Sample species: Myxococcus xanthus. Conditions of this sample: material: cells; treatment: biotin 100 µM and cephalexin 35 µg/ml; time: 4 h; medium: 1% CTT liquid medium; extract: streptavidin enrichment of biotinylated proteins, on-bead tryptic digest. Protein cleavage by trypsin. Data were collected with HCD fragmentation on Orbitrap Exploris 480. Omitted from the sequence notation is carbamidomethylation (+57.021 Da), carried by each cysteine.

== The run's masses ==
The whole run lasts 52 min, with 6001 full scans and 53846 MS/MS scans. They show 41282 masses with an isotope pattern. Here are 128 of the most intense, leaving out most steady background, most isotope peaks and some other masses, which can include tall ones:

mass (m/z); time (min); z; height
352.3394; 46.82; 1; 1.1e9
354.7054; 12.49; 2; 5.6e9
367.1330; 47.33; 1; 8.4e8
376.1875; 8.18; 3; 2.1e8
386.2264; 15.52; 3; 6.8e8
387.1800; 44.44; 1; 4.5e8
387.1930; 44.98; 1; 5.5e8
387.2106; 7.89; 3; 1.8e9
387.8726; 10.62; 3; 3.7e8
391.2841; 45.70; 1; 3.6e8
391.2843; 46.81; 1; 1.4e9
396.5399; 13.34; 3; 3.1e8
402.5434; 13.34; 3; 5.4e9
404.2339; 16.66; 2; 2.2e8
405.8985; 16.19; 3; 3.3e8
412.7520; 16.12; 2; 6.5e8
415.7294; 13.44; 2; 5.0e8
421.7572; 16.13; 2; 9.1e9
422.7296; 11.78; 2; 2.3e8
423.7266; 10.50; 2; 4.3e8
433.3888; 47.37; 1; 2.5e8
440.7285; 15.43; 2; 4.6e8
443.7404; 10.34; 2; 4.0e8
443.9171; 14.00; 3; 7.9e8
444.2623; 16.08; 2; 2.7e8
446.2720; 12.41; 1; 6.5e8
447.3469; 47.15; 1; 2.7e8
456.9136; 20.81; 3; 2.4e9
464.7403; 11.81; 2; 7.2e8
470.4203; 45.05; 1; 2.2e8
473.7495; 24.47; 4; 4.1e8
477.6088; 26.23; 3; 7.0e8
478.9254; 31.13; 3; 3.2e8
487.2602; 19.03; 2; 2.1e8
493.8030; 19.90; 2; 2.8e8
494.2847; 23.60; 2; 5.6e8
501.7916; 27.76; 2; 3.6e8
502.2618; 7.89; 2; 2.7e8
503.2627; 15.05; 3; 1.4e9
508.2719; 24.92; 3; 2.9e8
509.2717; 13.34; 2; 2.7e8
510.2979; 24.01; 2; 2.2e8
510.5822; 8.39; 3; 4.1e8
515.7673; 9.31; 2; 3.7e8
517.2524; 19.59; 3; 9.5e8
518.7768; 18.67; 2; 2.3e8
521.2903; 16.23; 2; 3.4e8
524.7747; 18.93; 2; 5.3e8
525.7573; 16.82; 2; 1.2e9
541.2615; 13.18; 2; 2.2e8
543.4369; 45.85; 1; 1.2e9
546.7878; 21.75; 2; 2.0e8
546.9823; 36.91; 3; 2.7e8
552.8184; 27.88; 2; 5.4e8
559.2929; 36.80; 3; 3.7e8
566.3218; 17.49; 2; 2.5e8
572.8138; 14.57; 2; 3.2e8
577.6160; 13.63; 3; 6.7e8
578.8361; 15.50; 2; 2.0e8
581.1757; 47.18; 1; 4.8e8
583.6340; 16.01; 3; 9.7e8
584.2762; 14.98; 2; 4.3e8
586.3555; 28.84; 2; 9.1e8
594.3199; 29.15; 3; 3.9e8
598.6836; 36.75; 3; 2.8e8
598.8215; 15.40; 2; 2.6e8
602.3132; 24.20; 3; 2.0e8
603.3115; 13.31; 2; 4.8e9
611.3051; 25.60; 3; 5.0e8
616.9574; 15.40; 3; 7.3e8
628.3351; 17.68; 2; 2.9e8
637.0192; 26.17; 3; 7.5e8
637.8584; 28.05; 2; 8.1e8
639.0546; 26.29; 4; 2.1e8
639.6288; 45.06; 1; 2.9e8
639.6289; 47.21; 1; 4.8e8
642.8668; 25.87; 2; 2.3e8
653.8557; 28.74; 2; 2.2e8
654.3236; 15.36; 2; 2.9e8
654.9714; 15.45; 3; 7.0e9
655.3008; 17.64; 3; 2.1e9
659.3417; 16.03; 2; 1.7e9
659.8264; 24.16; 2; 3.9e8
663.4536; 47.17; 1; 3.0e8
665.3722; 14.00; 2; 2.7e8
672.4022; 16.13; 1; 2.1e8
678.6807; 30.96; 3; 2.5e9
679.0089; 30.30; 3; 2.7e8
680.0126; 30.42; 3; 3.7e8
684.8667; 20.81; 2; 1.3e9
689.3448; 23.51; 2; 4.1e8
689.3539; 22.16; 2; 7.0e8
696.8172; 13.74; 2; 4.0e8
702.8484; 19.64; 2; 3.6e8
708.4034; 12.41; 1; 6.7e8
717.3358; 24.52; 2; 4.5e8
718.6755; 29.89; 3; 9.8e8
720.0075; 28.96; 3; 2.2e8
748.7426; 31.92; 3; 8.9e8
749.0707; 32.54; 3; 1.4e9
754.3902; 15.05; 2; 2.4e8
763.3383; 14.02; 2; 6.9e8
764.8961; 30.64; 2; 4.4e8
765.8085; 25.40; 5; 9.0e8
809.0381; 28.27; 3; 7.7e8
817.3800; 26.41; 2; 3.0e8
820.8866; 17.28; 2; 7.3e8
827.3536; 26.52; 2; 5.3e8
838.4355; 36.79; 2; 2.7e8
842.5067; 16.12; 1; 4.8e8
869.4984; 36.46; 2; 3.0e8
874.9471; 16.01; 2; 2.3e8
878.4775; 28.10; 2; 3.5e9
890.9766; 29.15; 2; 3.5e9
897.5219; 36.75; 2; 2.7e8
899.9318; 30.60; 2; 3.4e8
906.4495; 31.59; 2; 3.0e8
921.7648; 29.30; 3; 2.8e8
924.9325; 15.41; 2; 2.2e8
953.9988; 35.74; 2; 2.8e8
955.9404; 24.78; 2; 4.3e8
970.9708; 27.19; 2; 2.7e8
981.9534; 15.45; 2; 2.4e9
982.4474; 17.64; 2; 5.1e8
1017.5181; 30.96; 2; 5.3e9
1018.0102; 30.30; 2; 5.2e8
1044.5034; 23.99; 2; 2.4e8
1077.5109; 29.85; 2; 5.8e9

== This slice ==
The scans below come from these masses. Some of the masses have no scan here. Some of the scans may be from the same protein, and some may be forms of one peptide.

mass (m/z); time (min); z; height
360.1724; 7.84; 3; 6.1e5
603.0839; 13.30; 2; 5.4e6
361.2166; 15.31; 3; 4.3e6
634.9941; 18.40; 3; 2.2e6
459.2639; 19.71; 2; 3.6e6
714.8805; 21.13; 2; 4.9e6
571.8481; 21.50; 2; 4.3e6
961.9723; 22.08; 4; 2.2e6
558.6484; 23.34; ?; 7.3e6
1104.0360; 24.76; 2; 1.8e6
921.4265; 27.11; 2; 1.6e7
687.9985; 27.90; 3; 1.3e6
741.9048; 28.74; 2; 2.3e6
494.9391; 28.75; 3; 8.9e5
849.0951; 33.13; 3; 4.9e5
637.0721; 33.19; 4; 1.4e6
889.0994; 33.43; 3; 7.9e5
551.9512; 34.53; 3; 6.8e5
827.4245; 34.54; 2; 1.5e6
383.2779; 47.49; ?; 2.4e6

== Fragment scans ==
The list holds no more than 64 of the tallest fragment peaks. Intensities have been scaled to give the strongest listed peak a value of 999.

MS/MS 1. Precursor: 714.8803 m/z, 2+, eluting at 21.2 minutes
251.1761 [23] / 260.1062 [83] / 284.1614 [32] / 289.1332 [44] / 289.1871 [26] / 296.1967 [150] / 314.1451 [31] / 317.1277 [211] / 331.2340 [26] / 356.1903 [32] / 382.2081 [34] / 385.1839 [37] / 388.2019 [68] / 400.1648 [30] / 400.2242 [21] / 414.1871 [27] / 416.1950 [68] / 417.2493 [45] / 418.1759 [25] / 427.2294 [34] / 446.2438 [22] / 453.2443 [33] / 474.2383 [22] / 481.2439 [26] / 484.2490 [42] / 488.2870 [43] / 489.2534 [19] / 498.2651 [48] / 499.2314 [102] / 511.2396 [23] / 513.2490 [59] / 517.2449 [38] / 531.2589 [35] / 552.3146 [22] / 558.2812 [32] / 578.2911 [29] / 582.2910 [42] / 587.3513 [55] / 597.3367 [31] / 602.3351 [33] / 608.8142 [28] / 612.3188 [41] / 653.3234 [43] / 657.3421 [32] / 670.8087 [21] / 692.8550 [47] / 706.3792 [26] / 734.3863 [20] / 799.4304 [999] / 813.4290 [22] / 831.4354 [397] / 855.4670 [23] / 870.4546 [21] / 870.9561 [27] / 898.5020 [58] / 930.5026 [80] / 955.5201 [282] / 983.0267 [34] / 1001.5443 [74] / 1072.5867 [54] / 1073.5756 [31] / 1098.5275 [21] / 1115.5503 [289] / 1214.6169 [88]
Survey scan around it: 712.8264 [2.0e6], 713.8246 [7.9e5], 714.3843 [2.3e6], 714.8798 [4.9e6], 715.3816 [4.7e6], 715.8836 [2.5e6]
Sequences that fit:
1. ITVCGVPDVAGAAAK - 0.99
Labelled peaks:
289.1871 y(3)
417.2493 y(5)
488.2870 y(6)
587.3513 y(7)
799.4304 y(9)
400.2242 y(9)^2
898.5020 y(10)
955.5201 y(11)
1115.5503 y(12)
558.2812 y(12)^2
1214.6169 y(13)
474.2383 b(4)
531.2589 b(5)
1098.5275 y(12)-NH3
296.1967 b(3)-H2O
513.2490 b(5)-H2O
612.3188 b(6)-H2O
446.2438 a(4)
260.1062 internal VC
317.1277 internal VCG
416.1950 internal VCGV
418.1759 internal TVCG

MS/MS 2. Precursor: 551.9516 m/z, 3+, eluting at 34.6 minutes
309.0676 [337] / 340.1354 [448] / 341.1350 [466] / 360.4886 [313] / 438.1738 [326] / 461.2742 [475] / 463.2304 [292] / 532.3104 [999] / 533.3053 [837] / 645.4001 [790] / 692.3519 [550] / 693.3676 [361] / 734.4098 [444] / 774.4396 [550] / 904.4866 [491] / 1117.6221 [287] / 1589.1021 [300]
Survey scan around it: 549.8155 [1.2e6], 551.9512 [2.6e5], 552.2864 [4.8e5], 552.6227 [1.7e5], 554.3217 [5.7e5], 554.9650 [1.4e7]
Sequences that fit:
1. ITYEEMLELASVGAK - 0.90
Labelled peaks:
461.2742 y(5)
532.3104 y(6)
645.4001 y(7)
774.4396 y(8)

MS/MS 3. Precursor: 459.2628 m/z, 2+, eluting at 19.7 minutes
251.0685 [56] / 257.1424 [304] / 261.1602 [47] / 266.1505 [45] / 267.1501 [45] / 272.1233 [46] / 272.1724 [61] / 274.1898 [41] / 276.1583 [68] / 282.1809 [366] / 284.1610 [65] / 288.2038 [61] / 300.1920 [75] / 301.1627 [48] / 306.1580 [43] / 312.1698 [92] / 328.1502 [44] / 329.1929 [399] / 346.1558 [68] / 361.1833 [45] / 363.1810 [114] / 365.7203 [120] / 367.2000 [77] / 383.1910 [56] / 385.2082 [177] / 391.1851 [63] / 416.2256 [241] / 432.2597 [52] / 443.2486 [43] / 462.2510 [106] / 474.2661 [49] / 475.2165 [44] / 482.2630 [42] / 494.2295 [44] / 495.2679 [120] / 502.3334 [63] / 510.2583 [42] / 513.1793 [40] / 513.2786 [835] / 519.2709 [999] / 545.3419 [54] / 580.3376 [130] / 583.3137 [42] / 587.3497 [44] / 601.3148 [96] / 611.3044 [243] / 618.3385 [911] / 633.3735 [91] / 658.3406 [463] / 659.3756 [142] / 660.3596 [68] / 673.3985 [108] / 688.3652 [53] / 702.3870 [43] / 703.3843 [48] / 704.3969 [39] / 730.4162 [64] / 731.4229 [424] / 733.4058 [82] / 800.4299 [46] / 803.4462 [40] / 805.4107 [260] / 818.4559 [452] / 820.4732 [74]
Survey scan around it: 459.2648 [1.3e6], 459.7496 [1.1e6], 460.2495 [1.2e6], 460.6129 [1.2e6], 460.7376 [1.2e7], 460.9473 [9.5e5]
Sequences that fit:
1. VSIVGVGMR - 0.90
Labelled peaks:
306.1580 y(2)
363.1810 y(3)
462.2510 y(4)
519.2709 y(5)
618.3385 y(6)
731.4229 y(7)
818.4559 y(8)
300.1920 b(3)
346.1558 y(3)-NH3
601.3148 y(6)-NH3
301.1627 y(6)-NH3^2
282.1809 b(3)-H2O

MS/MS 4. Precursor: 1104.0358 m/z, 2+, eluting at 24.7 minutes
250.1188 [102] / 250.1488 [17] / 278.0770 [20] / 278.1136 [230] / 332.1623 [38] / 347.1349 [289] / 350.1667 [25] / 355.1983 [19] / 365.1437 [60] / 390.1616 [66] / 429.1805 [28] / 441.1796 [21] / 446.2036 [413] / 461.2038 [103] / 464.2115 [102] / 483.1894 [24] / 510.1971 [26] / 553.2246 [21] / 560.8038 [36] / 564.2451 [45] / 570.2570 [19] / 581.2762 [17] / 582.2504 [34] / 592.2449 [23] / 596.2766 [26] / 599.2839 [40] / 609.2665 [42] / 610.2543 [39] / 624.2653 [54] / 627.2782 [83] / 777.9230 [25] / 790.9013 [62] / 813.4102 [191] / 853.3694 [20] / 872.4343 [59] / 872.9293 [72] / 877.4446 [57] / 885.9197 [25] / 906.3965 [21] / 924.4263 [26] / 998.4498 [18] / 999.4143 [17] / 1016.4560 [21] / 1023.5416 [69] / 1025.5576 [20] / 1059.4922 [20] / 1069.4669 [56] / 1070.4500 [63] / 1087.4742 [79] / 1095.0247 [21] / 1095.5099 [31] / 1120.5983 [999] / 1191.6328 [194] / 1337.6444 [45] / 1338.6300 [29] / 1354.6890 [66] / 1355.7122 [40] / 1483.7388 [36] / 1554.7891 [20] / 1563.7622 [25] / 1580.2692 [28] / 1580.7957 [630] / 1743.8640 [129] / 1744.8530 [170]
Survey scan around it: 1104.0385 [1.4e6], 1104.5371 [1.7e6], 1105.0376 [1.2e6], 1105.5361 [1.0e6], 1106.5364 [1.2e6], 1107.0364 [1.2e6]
Sequences that fit:
1. NYSVYPEYAPPLPNQTEPK - 0.99
Labelled peaks:
813.4102 y(7)
1023.5416 y(9)
1120.5983 y(10)
560.8038 y(10)^2
1191.6328 y(11)
1354.6890 y(12)
1483.7388 y(13)
1580.7957 y(14)
790.9013 y(14)^2
1743.8640 y(15)
872.4343 y(15)^2
278.1136 b(2)
365.1437 b(3)
464.2115 b(4)
627.2782 b(5)
853.3694 b(7)
1087.4742 b(9)
355.1983 y(3)-H2O
1563.7622 y(14)-NH3
347.1349 b(3)-H2O
446.2036 b(4)-H2O
609.2665 b(5)-H2O
610.2543 b(5)-NH3
999.4143 b(8)-NH3
1069.4669 b(9)-H2O
1070.4500 b(9)-NH3
250.1188 a(2)
599.2839 a(5)
1095.0247 precursor-H2O^2
1095.5099 precursor-NH3^2
332.1623 internal YAP
461.2038 internal PEYA
872.9293 y(15)^2+i
1744.8530 y(15)+i

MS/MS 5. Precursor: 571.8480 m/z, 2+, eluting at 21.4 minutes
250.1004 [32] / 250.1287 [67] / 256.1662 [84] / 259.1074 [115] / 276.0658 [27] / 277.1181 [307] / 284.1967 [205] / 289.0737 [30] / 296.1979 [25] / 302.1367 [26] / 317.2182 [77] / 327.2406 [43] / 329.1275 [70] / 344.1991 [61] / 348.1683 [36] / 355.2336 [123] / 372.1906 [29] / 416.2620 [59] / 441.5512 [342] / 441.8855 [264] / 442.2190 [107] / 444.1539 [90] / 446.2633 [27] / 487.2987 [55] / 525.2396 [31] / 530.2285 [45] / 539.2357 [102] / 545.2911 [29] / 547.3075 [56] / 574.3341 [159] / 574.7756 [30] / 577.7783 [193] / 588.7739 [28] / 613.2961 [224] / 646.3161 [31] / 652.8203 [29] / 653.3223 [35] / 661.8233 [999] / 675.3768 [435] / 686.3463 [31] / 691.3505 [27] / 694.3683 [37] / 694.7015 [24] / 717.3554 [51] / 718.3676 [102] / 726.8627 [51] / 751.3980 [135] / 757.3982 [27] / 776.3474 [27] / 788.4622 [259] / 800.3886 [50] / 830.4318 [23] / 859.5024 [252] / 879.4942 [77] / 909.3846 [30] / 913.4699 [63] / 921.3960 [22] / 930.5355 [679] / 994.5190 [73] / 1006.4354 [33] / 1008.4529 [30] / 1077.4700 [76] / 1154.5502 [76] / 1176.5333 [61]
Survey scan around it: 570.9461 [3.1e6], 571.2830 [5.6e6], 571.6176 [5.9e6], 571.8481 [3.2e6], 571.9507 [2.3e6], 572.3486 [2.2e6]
Sequences that fit:
1. VIAALTSAGIAR - 0.99
Labelled peaks:
416.2620 y(4)
487.2987 y(5)
574.3341 y(6)
675.3768 y(7)
788.4622 y(8)
859.5024 y(9)
930.5355 y(10)
284.1967 b(3)
355.2336 b(4)
327.2406 a(4)
256.1662 internal IAA

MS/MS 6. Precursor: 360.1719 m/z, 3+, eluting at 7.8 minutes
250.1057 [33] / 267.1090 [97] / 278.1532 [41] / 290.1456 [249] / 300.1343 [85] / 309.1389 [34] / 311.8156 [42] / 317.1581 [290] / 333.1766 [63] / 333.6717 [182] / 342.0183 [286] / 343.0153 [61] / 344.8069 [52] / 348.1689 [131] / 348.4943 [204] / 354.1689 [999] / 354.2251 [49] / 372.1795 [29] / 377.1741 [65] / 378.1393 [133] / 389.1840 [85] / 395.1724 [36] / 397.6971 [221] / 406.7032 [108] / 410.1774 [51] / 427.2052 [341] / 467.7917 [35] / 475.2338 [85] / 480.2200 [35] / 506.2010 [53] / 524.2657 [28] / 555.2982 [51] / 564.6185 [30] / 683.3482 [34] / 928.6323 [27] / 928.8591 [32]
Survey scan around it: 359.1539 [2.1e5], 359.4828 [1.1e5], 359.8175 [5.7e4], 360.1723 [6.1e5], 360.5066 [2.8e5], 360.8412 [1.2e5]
Sequences that fit:
1. EHEQKHDR - 0.99
Labelled peaks:
290.1456 y(2)
427.2052 y(3)
555.2982 y(4)
278.1532 y(4)^2
406.7032 y(6)^2
475.2338 y(7)^2
317.1581 y(7)^3
267.1090 b(2)
410.1774 y(3)-NH3
333.1766 y(5)-H2O^2
333.6717 y(5)-NH3^2
397.6971 y(6)-H2O^2
378.1393 b(3)-H2O
506.2010 b(4)-H2O
354.1689 precursor-H2O^3

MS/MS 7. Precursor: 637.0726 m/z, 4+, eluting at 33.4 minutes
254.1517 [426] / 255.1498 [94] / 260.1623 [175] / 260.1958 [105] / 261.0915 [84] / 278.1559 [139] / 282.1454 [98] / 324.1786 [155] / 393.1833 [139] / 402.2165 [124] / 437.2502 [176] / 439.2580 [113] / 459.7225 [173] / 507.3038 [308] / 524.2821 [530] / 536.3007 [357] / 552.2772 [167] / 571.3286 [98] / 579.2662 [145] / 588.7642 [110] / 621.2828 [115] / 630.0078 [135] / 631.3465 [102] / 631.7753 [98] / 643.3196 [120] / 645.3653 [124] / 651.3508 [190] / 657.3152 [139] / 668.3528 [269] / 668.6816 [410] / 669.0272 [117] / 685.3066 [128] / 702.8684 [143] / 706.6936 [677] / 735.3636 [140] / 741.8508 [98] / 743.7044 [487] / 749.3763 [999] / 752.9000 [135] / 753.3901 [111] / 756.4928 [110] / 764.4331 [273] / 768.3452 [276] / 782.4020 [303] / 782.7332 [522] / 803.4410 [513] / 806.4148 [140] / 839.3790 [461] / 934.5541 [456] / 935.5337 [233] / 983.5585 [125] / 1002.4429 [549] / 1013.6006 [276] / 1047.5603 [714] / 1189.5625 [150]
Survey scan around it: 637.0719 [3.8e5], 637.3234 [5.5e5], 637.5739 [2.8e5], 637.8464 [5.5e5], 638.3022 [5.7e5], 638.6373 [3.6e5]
Sequences that fit:
1. EAVQDDRVEVDAFHGLLVDYVR - 0.99
Labelled peaks:
437.2502 y(3)
552.2772 y(4)
651.3508 y(5)
764.4331 y(6)
439.2580 y(7)^2
536.3007 y(9)^2
645.3653 y(11)^2
702.8684 y(12)^2
630.0078 y(16)^3
668.3528 y(17)^3
706.6936 y(18)^3
749.3763 y(19)^3
782.4020 y(20)^3
282.1454 b(3)-H2O
668.6816 y(17)^3+i
782.7332 y(20)^3+i

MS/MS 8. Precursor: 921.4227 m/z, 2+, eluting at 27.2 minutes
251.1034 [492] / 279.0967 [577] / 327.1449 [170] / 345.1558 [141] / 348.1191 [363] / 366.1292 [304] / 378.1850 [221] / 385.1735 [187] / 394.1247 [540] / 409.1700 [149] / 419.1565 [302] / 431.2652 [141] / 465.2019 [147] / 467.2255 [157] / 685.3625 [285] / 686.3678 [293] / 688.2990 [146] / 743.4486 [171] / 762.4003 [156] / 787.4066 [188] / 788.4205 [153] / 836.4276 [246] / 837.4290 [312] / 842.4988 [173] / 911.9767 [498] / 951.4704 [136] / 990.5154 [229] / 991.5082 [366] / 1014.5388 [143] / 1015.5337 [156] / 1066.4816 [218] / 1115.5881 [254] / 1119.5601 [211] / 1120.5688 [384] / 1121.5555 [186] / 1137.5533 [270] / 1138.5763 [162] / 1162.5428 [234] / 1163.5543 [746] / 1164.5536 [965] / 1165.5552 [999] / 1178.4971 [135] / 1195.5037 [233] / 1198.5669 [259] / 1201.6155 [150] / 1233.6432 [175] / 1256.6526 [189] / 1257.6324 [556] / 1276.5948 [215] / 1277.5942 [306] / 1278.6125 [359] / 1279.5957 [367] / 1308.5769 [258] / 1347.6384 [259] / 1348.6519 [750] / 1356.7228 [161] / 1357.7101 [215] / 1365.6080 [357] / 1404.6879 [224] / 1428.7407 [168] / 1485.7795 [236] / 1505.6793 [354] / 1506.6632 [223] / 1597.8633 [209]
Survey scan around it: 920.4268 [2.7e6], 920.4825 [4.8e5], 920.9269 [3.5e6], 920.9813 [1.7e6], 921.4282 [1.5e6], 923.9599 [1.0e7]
Sequences that fit:
1. DYDVDLEDLSAESVAAK at M+2 - 0.50
Labelled peaks:
762.4003 y(8)
990.5154 y(10)
1119.5601 y(11)
1347.6384 y(13)
279.0967 b(2)
394.1247 b(3)
1428.7407 y(14)-H2O
251.1034 a(2)
366.1292 a(3)
1120.5688 y(11)+i
1348.6519 y(13)+i

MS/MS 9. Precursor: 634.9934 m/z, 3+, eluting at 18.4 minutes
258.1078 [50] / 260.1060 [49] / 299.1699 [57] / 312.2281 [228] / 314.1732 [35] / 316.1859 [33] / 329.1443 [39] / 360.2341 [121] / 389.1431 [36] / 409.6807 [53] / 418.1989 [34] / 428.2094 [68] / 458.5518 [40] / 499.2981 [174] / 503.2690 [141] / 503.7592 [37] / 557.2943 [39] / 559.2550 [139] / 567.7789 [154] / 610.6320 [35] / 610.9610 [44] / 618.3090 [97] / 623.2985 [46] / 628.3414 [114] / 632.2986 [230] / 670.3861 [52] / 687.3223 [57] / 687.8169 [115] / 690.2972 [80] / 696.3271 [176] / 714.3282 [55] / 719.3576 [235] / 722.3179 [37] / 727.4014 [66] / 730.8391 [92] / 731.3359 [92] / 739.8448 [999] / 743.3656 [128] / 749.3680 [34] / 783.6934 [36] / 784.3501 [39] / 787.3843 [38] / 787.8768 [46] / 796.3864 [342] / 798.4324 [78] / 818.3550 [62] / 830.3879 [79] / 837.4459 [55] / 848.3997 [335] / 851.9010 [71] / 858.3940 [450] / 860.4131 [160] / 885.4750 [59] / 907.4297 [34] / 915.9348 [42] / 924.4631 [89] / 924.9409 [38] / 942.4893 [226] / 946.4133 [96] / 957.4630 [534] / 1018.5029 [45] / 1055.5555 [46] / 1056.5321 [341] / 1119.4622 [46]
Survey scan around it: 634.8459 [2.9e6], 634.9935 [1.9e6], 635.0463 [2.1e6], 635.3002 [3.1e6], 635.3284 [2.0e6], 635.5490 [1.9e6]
Sequences that fit:
1. KVAEEIGASGIETDGDIAK - 0.99
Labelled peaks:
618.3090 y(6)
719.3576 y(7)
848.3997 y(8)
1018.5029 y(10)
557.2943 b(5)
670.3861 b(6)
727.4014 b(7)
798.4324 b(8)
885.4750 b(9)
942.4893 b(10)
830.3879 y(8)-H2O
Likely interfering peptide: VLVVDDEPAVGR, 2+, precursor 634.85. Ions: b(3) 312.2281, y(5) 499.2981, y(6) 628.3414, y(7) 743.3656, y(8) 858.3940, y(9) 957.4630, y(10) 1056.5321

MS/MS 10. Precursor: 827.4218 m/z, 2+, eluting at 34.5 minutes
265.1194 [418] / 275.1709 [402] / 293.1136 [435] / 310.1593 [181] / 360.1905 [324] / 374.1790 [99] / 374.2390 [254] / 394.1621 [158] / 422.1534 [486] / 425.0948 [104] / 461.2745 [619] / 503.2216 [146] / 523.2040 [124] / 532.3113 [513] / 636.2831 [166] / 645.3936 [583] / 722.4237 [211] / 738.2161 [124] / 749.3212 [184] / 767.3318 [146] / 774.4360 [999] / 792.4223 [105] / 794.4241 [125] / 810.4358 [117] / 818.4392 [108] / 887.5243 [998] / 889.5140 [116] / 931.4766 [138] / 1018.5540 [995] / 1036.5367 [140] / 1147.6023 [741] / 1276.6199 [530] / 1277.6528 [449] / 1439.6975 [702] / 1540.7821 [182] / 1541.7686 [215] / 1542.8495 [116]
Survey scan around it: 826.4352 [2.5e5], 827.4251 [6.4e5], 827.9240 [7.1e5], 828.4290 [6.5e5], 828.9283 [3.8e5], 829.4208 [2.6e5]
Same neutral mass as scan 2, in a different charge state and at about the same time. Recurring here: that scan's y(5), y(6), y(7) and y(8).
Sequences that fit:
1. ITYEEMLELASVGAK - 0.99
Labelled peaks:
275.1709 y(3)
374.2390 y(4)
461.2745 y(5)
532.3113 y(6)
645.3936 y(7)
774.4360 y(8)
887.5243 y(9)
1018.5540 y(10)
1147.6023 y(11)
1276.6199 y(12)
1439.6975 y(13)
1540.7821 y(14)
636.2831 b(5)
767.3318 b(6)
360.1905 b(3)-H2O
749.3212 b(6)-H2O
265.1194 internal TY
293.1136 internal YE
394.1621 internal TYE
422.1534 internal YEE
523.2040 internal TYEE

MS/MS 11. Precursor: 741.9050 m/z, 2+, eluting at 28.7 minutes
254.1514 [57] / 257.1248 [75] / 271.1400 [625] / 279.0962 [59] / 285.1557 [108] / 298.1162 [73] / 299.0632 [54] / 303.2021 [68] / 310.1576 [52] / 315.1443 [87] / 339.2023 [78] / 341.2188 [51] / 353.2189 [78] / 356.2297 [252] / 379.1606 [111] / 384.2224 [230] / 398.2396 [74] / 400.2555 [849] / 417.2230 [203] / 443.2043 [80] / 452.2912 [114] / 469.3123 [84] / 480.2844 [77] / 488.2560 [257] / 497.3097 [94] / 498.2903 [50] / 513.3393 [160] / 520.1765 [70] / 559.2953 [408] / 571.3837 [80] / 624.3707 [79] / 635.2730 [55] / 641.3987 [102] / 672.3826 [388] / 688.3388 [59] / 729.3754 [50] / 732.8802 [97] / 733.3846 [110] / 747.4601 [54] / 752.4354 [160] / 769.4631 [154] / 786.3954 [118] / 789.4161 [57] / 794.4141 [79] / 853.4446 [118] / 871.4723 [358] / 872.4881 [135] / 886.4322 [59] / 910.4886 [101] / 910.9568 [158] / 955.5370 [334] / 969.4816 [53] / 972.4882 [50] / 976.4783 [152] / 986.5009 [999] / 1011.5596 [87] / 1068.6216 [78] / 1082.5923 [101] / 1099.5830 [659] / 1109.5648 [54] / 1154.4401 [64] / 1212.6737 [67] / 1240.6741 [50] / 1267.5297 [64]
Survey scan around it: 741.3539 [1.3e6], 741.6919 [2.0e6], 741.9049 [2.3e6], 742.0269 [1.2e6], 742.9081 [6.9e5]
Sequences that fit:
1. VGNLLDQALAAGANR - 0.99
Labelled peaks:
417.2230 y(4)
488.2560 y(5)
559.2953 y(6)
672.3826 y(7)
871.4723 y(9)
986.5009 y(10)
1099.5830 y(11)
1212.6737 y(12)
271.1400 b(3)
384.2224 b(4)
497.3097 b(5)
969.4816 y(10)-NH3
480.2844 b(5)-NH3
794.4141 b(8)-NH3
356.2297 a(4)
469.3123 a(5)
733.3846 precursor-NH3^2
285.1557 internal GNL
341.2188 internal NLL
398.2396 internal GNLL
Likely interfering peptide: SQYANAM[Oxidation]EGDALWQQLPVGK, 3+, precursor 741.36. Ions: y(3) 303.2021, b(3) 379.1606, y(4) 400.2555, y(5) 513.3393, y(6) 641.3987, y(8) 955.5370, y(9) 1068.6216, b(11) 1154.4401, b(12) 1267.5297

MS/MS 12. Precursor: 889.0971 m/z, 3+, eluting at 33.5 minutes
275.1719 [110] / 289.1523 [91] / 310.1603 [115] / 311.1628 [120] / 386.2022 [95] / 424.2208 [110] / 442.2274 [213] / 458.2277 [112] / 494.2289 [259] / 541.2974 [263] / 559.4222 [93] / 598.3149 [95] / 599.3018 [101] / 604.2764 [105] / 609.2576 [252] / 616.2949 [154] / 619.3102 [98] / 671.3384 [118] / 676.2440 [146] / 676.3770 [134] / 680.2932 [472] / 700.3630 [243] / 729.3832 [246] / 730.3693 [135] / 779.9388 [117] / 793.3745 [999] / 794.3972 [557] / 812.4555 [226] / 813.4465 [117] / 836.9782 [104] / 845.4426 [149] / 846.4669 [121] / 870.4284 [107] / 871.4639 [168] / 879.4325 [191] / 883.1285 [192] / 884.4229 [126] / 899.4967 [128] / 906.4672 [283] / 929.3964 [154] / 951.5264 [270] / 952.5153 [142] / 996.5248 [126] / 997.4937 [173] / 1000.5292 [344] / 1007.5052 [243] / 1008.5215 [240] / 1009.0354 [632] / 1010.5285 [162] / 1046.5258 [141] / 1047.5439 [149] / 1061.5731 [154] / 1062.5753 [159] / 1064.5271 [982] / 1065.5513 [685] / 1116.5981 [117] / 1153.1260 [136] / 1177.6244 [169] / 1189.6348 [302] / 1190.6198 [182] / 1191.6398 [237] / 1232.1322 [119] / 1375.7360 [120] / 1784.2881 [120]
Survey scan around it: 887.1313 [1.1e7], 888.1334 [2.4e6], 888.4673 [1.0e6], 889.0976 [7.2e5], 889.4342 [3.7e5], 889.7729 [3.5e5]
Sequences that fit: not identified
Some peaks fit a peptide that may have been co-isolated: EIAQVGTISANGDETIGTIIADAM[Oxidation]EK, 3+, precursor 888.44. Ions: b(4) 442.2274, y(4) 494.2289, b(5) 541.2974, y(5) 609.2576, y(6) 680.2932, y(7) 793.3745, b(8) 812.4555, y(9) 1007.5052, y(10) 1064.5271

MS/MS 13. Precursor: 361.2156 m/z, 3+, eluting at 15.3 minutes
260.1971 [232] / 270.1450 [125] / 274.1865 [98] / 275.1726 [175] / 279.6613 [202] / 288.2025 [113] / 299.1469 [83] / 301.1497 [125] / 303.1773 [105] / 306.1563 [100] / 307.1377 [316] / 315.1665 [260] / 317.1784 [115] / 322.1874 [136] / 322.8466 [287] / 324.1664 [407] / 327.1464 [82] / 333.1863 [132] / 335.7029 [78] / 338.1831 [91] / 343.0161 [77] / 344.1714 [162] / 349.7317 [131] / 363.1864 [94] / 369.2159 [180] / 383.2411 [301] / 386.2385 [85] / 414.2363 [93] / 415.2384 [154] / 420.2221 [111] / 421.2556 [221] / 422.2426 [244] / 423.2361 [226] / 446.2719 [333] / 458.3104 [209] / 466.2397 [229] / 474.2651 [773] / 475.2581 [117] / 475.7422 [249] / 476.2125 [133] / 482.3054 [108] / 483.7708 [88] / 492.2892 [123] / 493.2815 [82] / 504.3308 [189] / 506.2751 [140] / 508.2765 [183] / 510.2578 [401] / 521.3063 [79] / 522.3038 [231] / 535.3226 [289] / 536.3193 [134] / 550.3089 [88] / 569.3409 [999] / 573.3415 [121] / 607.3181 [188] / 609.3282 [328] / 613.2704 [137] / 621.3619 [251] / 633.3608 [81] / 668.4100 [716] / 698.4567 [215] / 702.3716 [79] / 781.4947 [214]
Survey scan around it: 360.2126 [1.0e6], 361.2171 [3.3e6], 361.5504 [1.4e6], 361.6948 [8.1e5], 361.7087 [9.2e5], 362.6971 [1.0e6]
Sequences that fit:
1. VSNLVSVHVK - 0.98
Labelled peaks:
383.2411 y(3)
482.3054 y(4)
569.3409 y(5)
668.4100 y(6)
781.4947 y(7)
301.1497 b(3)
414.2363 b(4)
386.2385 a(4)

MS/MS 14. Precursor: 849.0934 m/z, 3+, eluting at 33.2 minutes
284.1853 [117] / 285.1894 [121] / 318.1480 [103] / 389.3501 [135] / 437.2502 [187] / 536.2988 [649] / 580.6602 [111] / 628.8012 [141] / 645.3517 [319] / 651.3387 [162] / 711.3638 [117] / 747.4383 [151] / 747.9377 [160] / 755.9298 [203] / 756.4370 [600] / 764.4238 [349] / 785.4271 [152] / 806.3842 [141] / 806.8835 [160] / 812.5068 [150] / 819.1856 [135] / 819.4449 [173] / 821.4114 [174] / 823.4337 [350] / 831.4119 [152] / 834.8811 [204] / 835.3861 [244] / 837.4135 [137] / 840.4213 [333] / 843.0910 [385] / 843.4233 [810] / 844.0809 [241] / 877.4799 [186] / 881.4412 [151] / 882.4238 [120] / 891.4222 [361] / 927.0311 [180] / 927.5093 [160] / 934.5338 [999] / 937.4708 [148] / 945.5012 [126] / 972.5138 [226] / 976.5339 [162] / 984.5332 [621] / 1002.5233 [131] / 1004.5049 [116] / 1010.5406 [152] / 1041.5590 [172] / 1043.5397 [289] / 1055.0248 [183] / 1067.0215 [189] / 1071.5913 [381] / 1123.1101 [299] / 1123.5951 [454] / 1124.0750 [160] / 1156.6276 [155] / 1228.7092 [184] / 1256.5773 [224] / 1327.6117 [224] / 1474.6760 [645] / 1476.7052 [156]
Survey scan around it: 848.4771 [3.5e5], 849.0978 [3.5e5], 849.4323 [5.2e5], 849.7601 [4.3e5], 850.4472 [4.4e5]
Same neutral mass as scan 7, at another charge and at about the same time. The peaks in common include that scan's y(3), y(5), y(6), y(9)^2 and y(11)^2.
Sequences that fit:
1. EAVQDDRVEVDAFHGLLVDYVR - 0.90
Labelled peaks:
437.2502 y(3)
651.3387 y(5)
764.4238 y(6)
934.5338 y(8)
1071.5913 y(9)
536.2988 y(9)^2
645.3517 y(11)^2
1256.5773 b(11)
1327.6117 b(12)
1474.6760 b(13)
834.8811 b(15)^2
891.4222 b(16)^2
1055.0248 b(19)^2
882.4238 b(16)-H2O^2
843.0910 precursor-H2O^3
843.4233 precursor-NH3^3
835.3861 b(15)^2+i

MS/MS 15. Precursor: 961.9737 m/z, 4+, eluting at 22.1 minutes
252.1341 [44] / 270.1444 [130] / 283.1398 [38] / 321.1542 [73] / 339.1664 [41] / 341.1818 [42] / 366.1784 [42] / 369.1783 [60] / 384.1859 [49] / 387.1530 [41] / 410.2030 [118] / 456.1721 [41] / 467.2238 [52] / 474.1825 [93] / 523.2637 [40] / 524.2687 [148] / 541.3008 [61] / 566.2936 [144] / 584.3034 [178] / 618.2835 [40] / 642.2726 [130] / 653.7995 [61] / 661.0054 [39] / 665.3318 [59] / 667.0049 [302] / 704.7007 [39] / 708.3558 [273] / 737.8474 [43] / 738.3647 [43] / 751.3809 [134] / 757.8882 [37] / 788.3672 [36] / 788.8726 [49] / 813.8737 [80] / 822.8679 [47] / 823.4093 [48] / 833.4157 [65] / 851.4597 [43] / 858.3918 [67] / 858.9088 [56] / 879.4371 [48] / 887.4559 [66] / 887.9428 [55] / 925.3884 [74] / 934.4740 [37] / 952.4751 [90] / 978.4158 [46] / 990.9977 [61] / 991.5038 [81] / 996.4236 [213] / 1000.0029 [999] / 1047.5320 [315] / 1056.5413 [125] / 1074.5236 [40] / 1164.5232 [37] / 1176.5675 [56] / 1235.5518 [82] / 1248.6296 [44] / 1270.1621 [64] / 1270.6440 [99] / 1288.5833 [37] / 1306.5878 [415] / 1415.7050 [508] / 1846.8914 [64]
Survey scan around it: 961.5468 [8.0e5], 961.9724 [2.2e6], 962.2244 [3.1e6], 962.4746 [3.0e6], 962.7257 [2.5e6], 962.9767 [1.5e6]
Sequences that fit: none found

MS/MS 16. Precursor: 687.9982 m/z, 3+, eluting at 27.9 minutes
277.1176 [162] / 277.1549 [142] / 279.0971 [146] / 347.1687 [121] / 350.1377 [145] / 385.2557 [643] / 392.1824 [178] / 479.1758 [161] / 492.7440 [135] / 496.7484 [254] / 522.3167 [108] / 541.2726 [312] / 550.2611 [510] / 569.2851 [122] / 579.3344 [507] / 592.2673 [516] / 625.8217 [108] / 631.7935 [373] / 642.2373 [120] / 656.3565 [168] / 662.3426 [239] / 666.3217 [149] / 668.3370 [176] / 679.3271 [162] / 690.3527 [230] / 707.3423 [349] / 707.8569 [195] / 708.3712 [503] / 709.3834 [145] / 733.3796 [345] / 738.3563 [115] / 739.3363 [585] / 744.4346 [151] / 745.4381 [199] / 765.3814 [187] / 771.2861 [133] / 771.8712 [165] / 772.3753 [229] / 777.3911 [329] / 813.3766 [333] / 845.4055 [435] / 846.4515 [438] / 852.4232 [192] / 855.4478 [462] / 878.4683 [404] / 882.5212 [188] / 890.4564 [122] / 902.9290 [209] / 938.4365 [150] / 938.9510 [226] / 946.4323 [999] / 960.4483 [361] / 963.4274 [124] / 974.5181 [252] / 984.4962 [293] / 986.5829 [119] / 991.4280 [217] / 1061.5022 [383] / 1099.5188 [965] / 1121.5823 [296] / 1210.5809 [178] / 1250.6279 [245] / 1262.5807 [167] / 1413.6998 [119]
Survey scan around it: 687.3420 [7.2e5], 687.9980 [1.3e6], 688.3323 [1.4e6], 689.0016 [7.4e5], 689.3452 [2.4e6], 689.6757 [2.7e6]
Sequences that fit:
1. AVSDFEYEFQLANMNRK - 0.90
Labelled peaks:
662.3426 y(5)
733.3796 y(6)
846.4515 y(7)
974.5181 y(8)
1121.5823 y(9)
1250.6279 y(10)
625.8217 y(10)^2
1413.6998 y(11)
707.3423 y(11)^2
771.8712 y(12)^2
845.4055 y(13)^2
902.9290 y(14)^2
946.4323 y(15)^2
479.1758 internal SDFE
772.3753 y(12)^2+i

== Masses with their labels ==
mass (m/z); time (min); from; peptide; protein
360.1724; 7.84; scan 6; EHEQKHDR; Gamma-glutamyl-gamma-aminobutyrate hydrolase (A0AAE6G2Z9)
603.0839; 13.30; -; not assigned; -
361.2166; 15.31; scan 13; VSNLVSVHVK; 28 kDa outer membrane protein (Q1CWA7)
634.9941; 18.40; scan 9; KVAEEIGASGIETDGDIAK; Aspartokinase (A0AAE6G0N0)
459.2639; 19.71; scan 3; VSIVGVGMR; Aspartokinase (A0AAE6G0N0)
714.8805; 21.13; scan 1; ITVCGVPDVAGAAAK; Aspartokinase (A0AAE6G0N0)
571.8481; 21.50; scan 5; VIAALTSAGIAR; 28 kDa outer membrane protein (Q1CWA7)
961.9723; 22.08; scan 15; not assigned; -
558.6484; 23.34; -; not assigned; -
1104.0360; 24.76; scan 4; NYSVYPEYAPPLPNQTEPK; 28 kDa outer membrane protein (Q1CWA7)
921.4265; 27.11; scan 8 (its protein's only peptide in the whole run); DYDVDLEDLSAESVAAK at M+2 (uncertain); ybaK, if the peptide is right (rests on one peptide)
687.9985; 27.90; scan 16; AVSDFEYEFQLANMNRK; coaD
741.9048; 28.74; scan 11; VGNLLDQALAAGANR; 28 kDa outer membrane protein (Q1CWA7)
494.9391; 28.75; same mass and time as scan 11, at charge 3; VGNLLDQALAAGANR; 28 kDa outer membrane protein (Q1CWA7)
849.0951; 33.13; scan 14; EAVQDDRVEVDAFHGLLVDYVR; coaD
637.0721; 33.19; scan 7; EAVQDDRVEVDAFHGLLVDYVR; coaD
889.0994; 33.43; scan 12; not assigned; -
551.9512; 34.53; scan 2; ITYEEMLELASVGAK; Aspartokinase (A0AAE6G0N0)
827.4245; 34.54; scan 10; ITYEEMLELASVGAK; Aspartokinase (A0AAE6G0N0)
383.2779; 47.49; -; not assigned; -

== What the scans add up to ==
- Scans 1, 2, 3, 9 and 10: 4 peptides of Aspartokinase (BHS09_17030, A0AAE6G0N0). These scans cover residues 195-209, 264-278 and 323-350 of its 425 residues.
- Scans 4, 5, 11 and 13: 4 peptides of 28 kDa outer membrane protein (MXAN_7203, Q1CWA7). These scans cover residues 84-95, 102-120, 126-135 and 140-154 of its 248 residues.
- Scans 7, 14 and 16: 2 peptides of Phosphopantetheine adenylyltransferase (coaD, Q1D6Z1). These scans cover residues 56-77 and 90-106 of its 160 residues.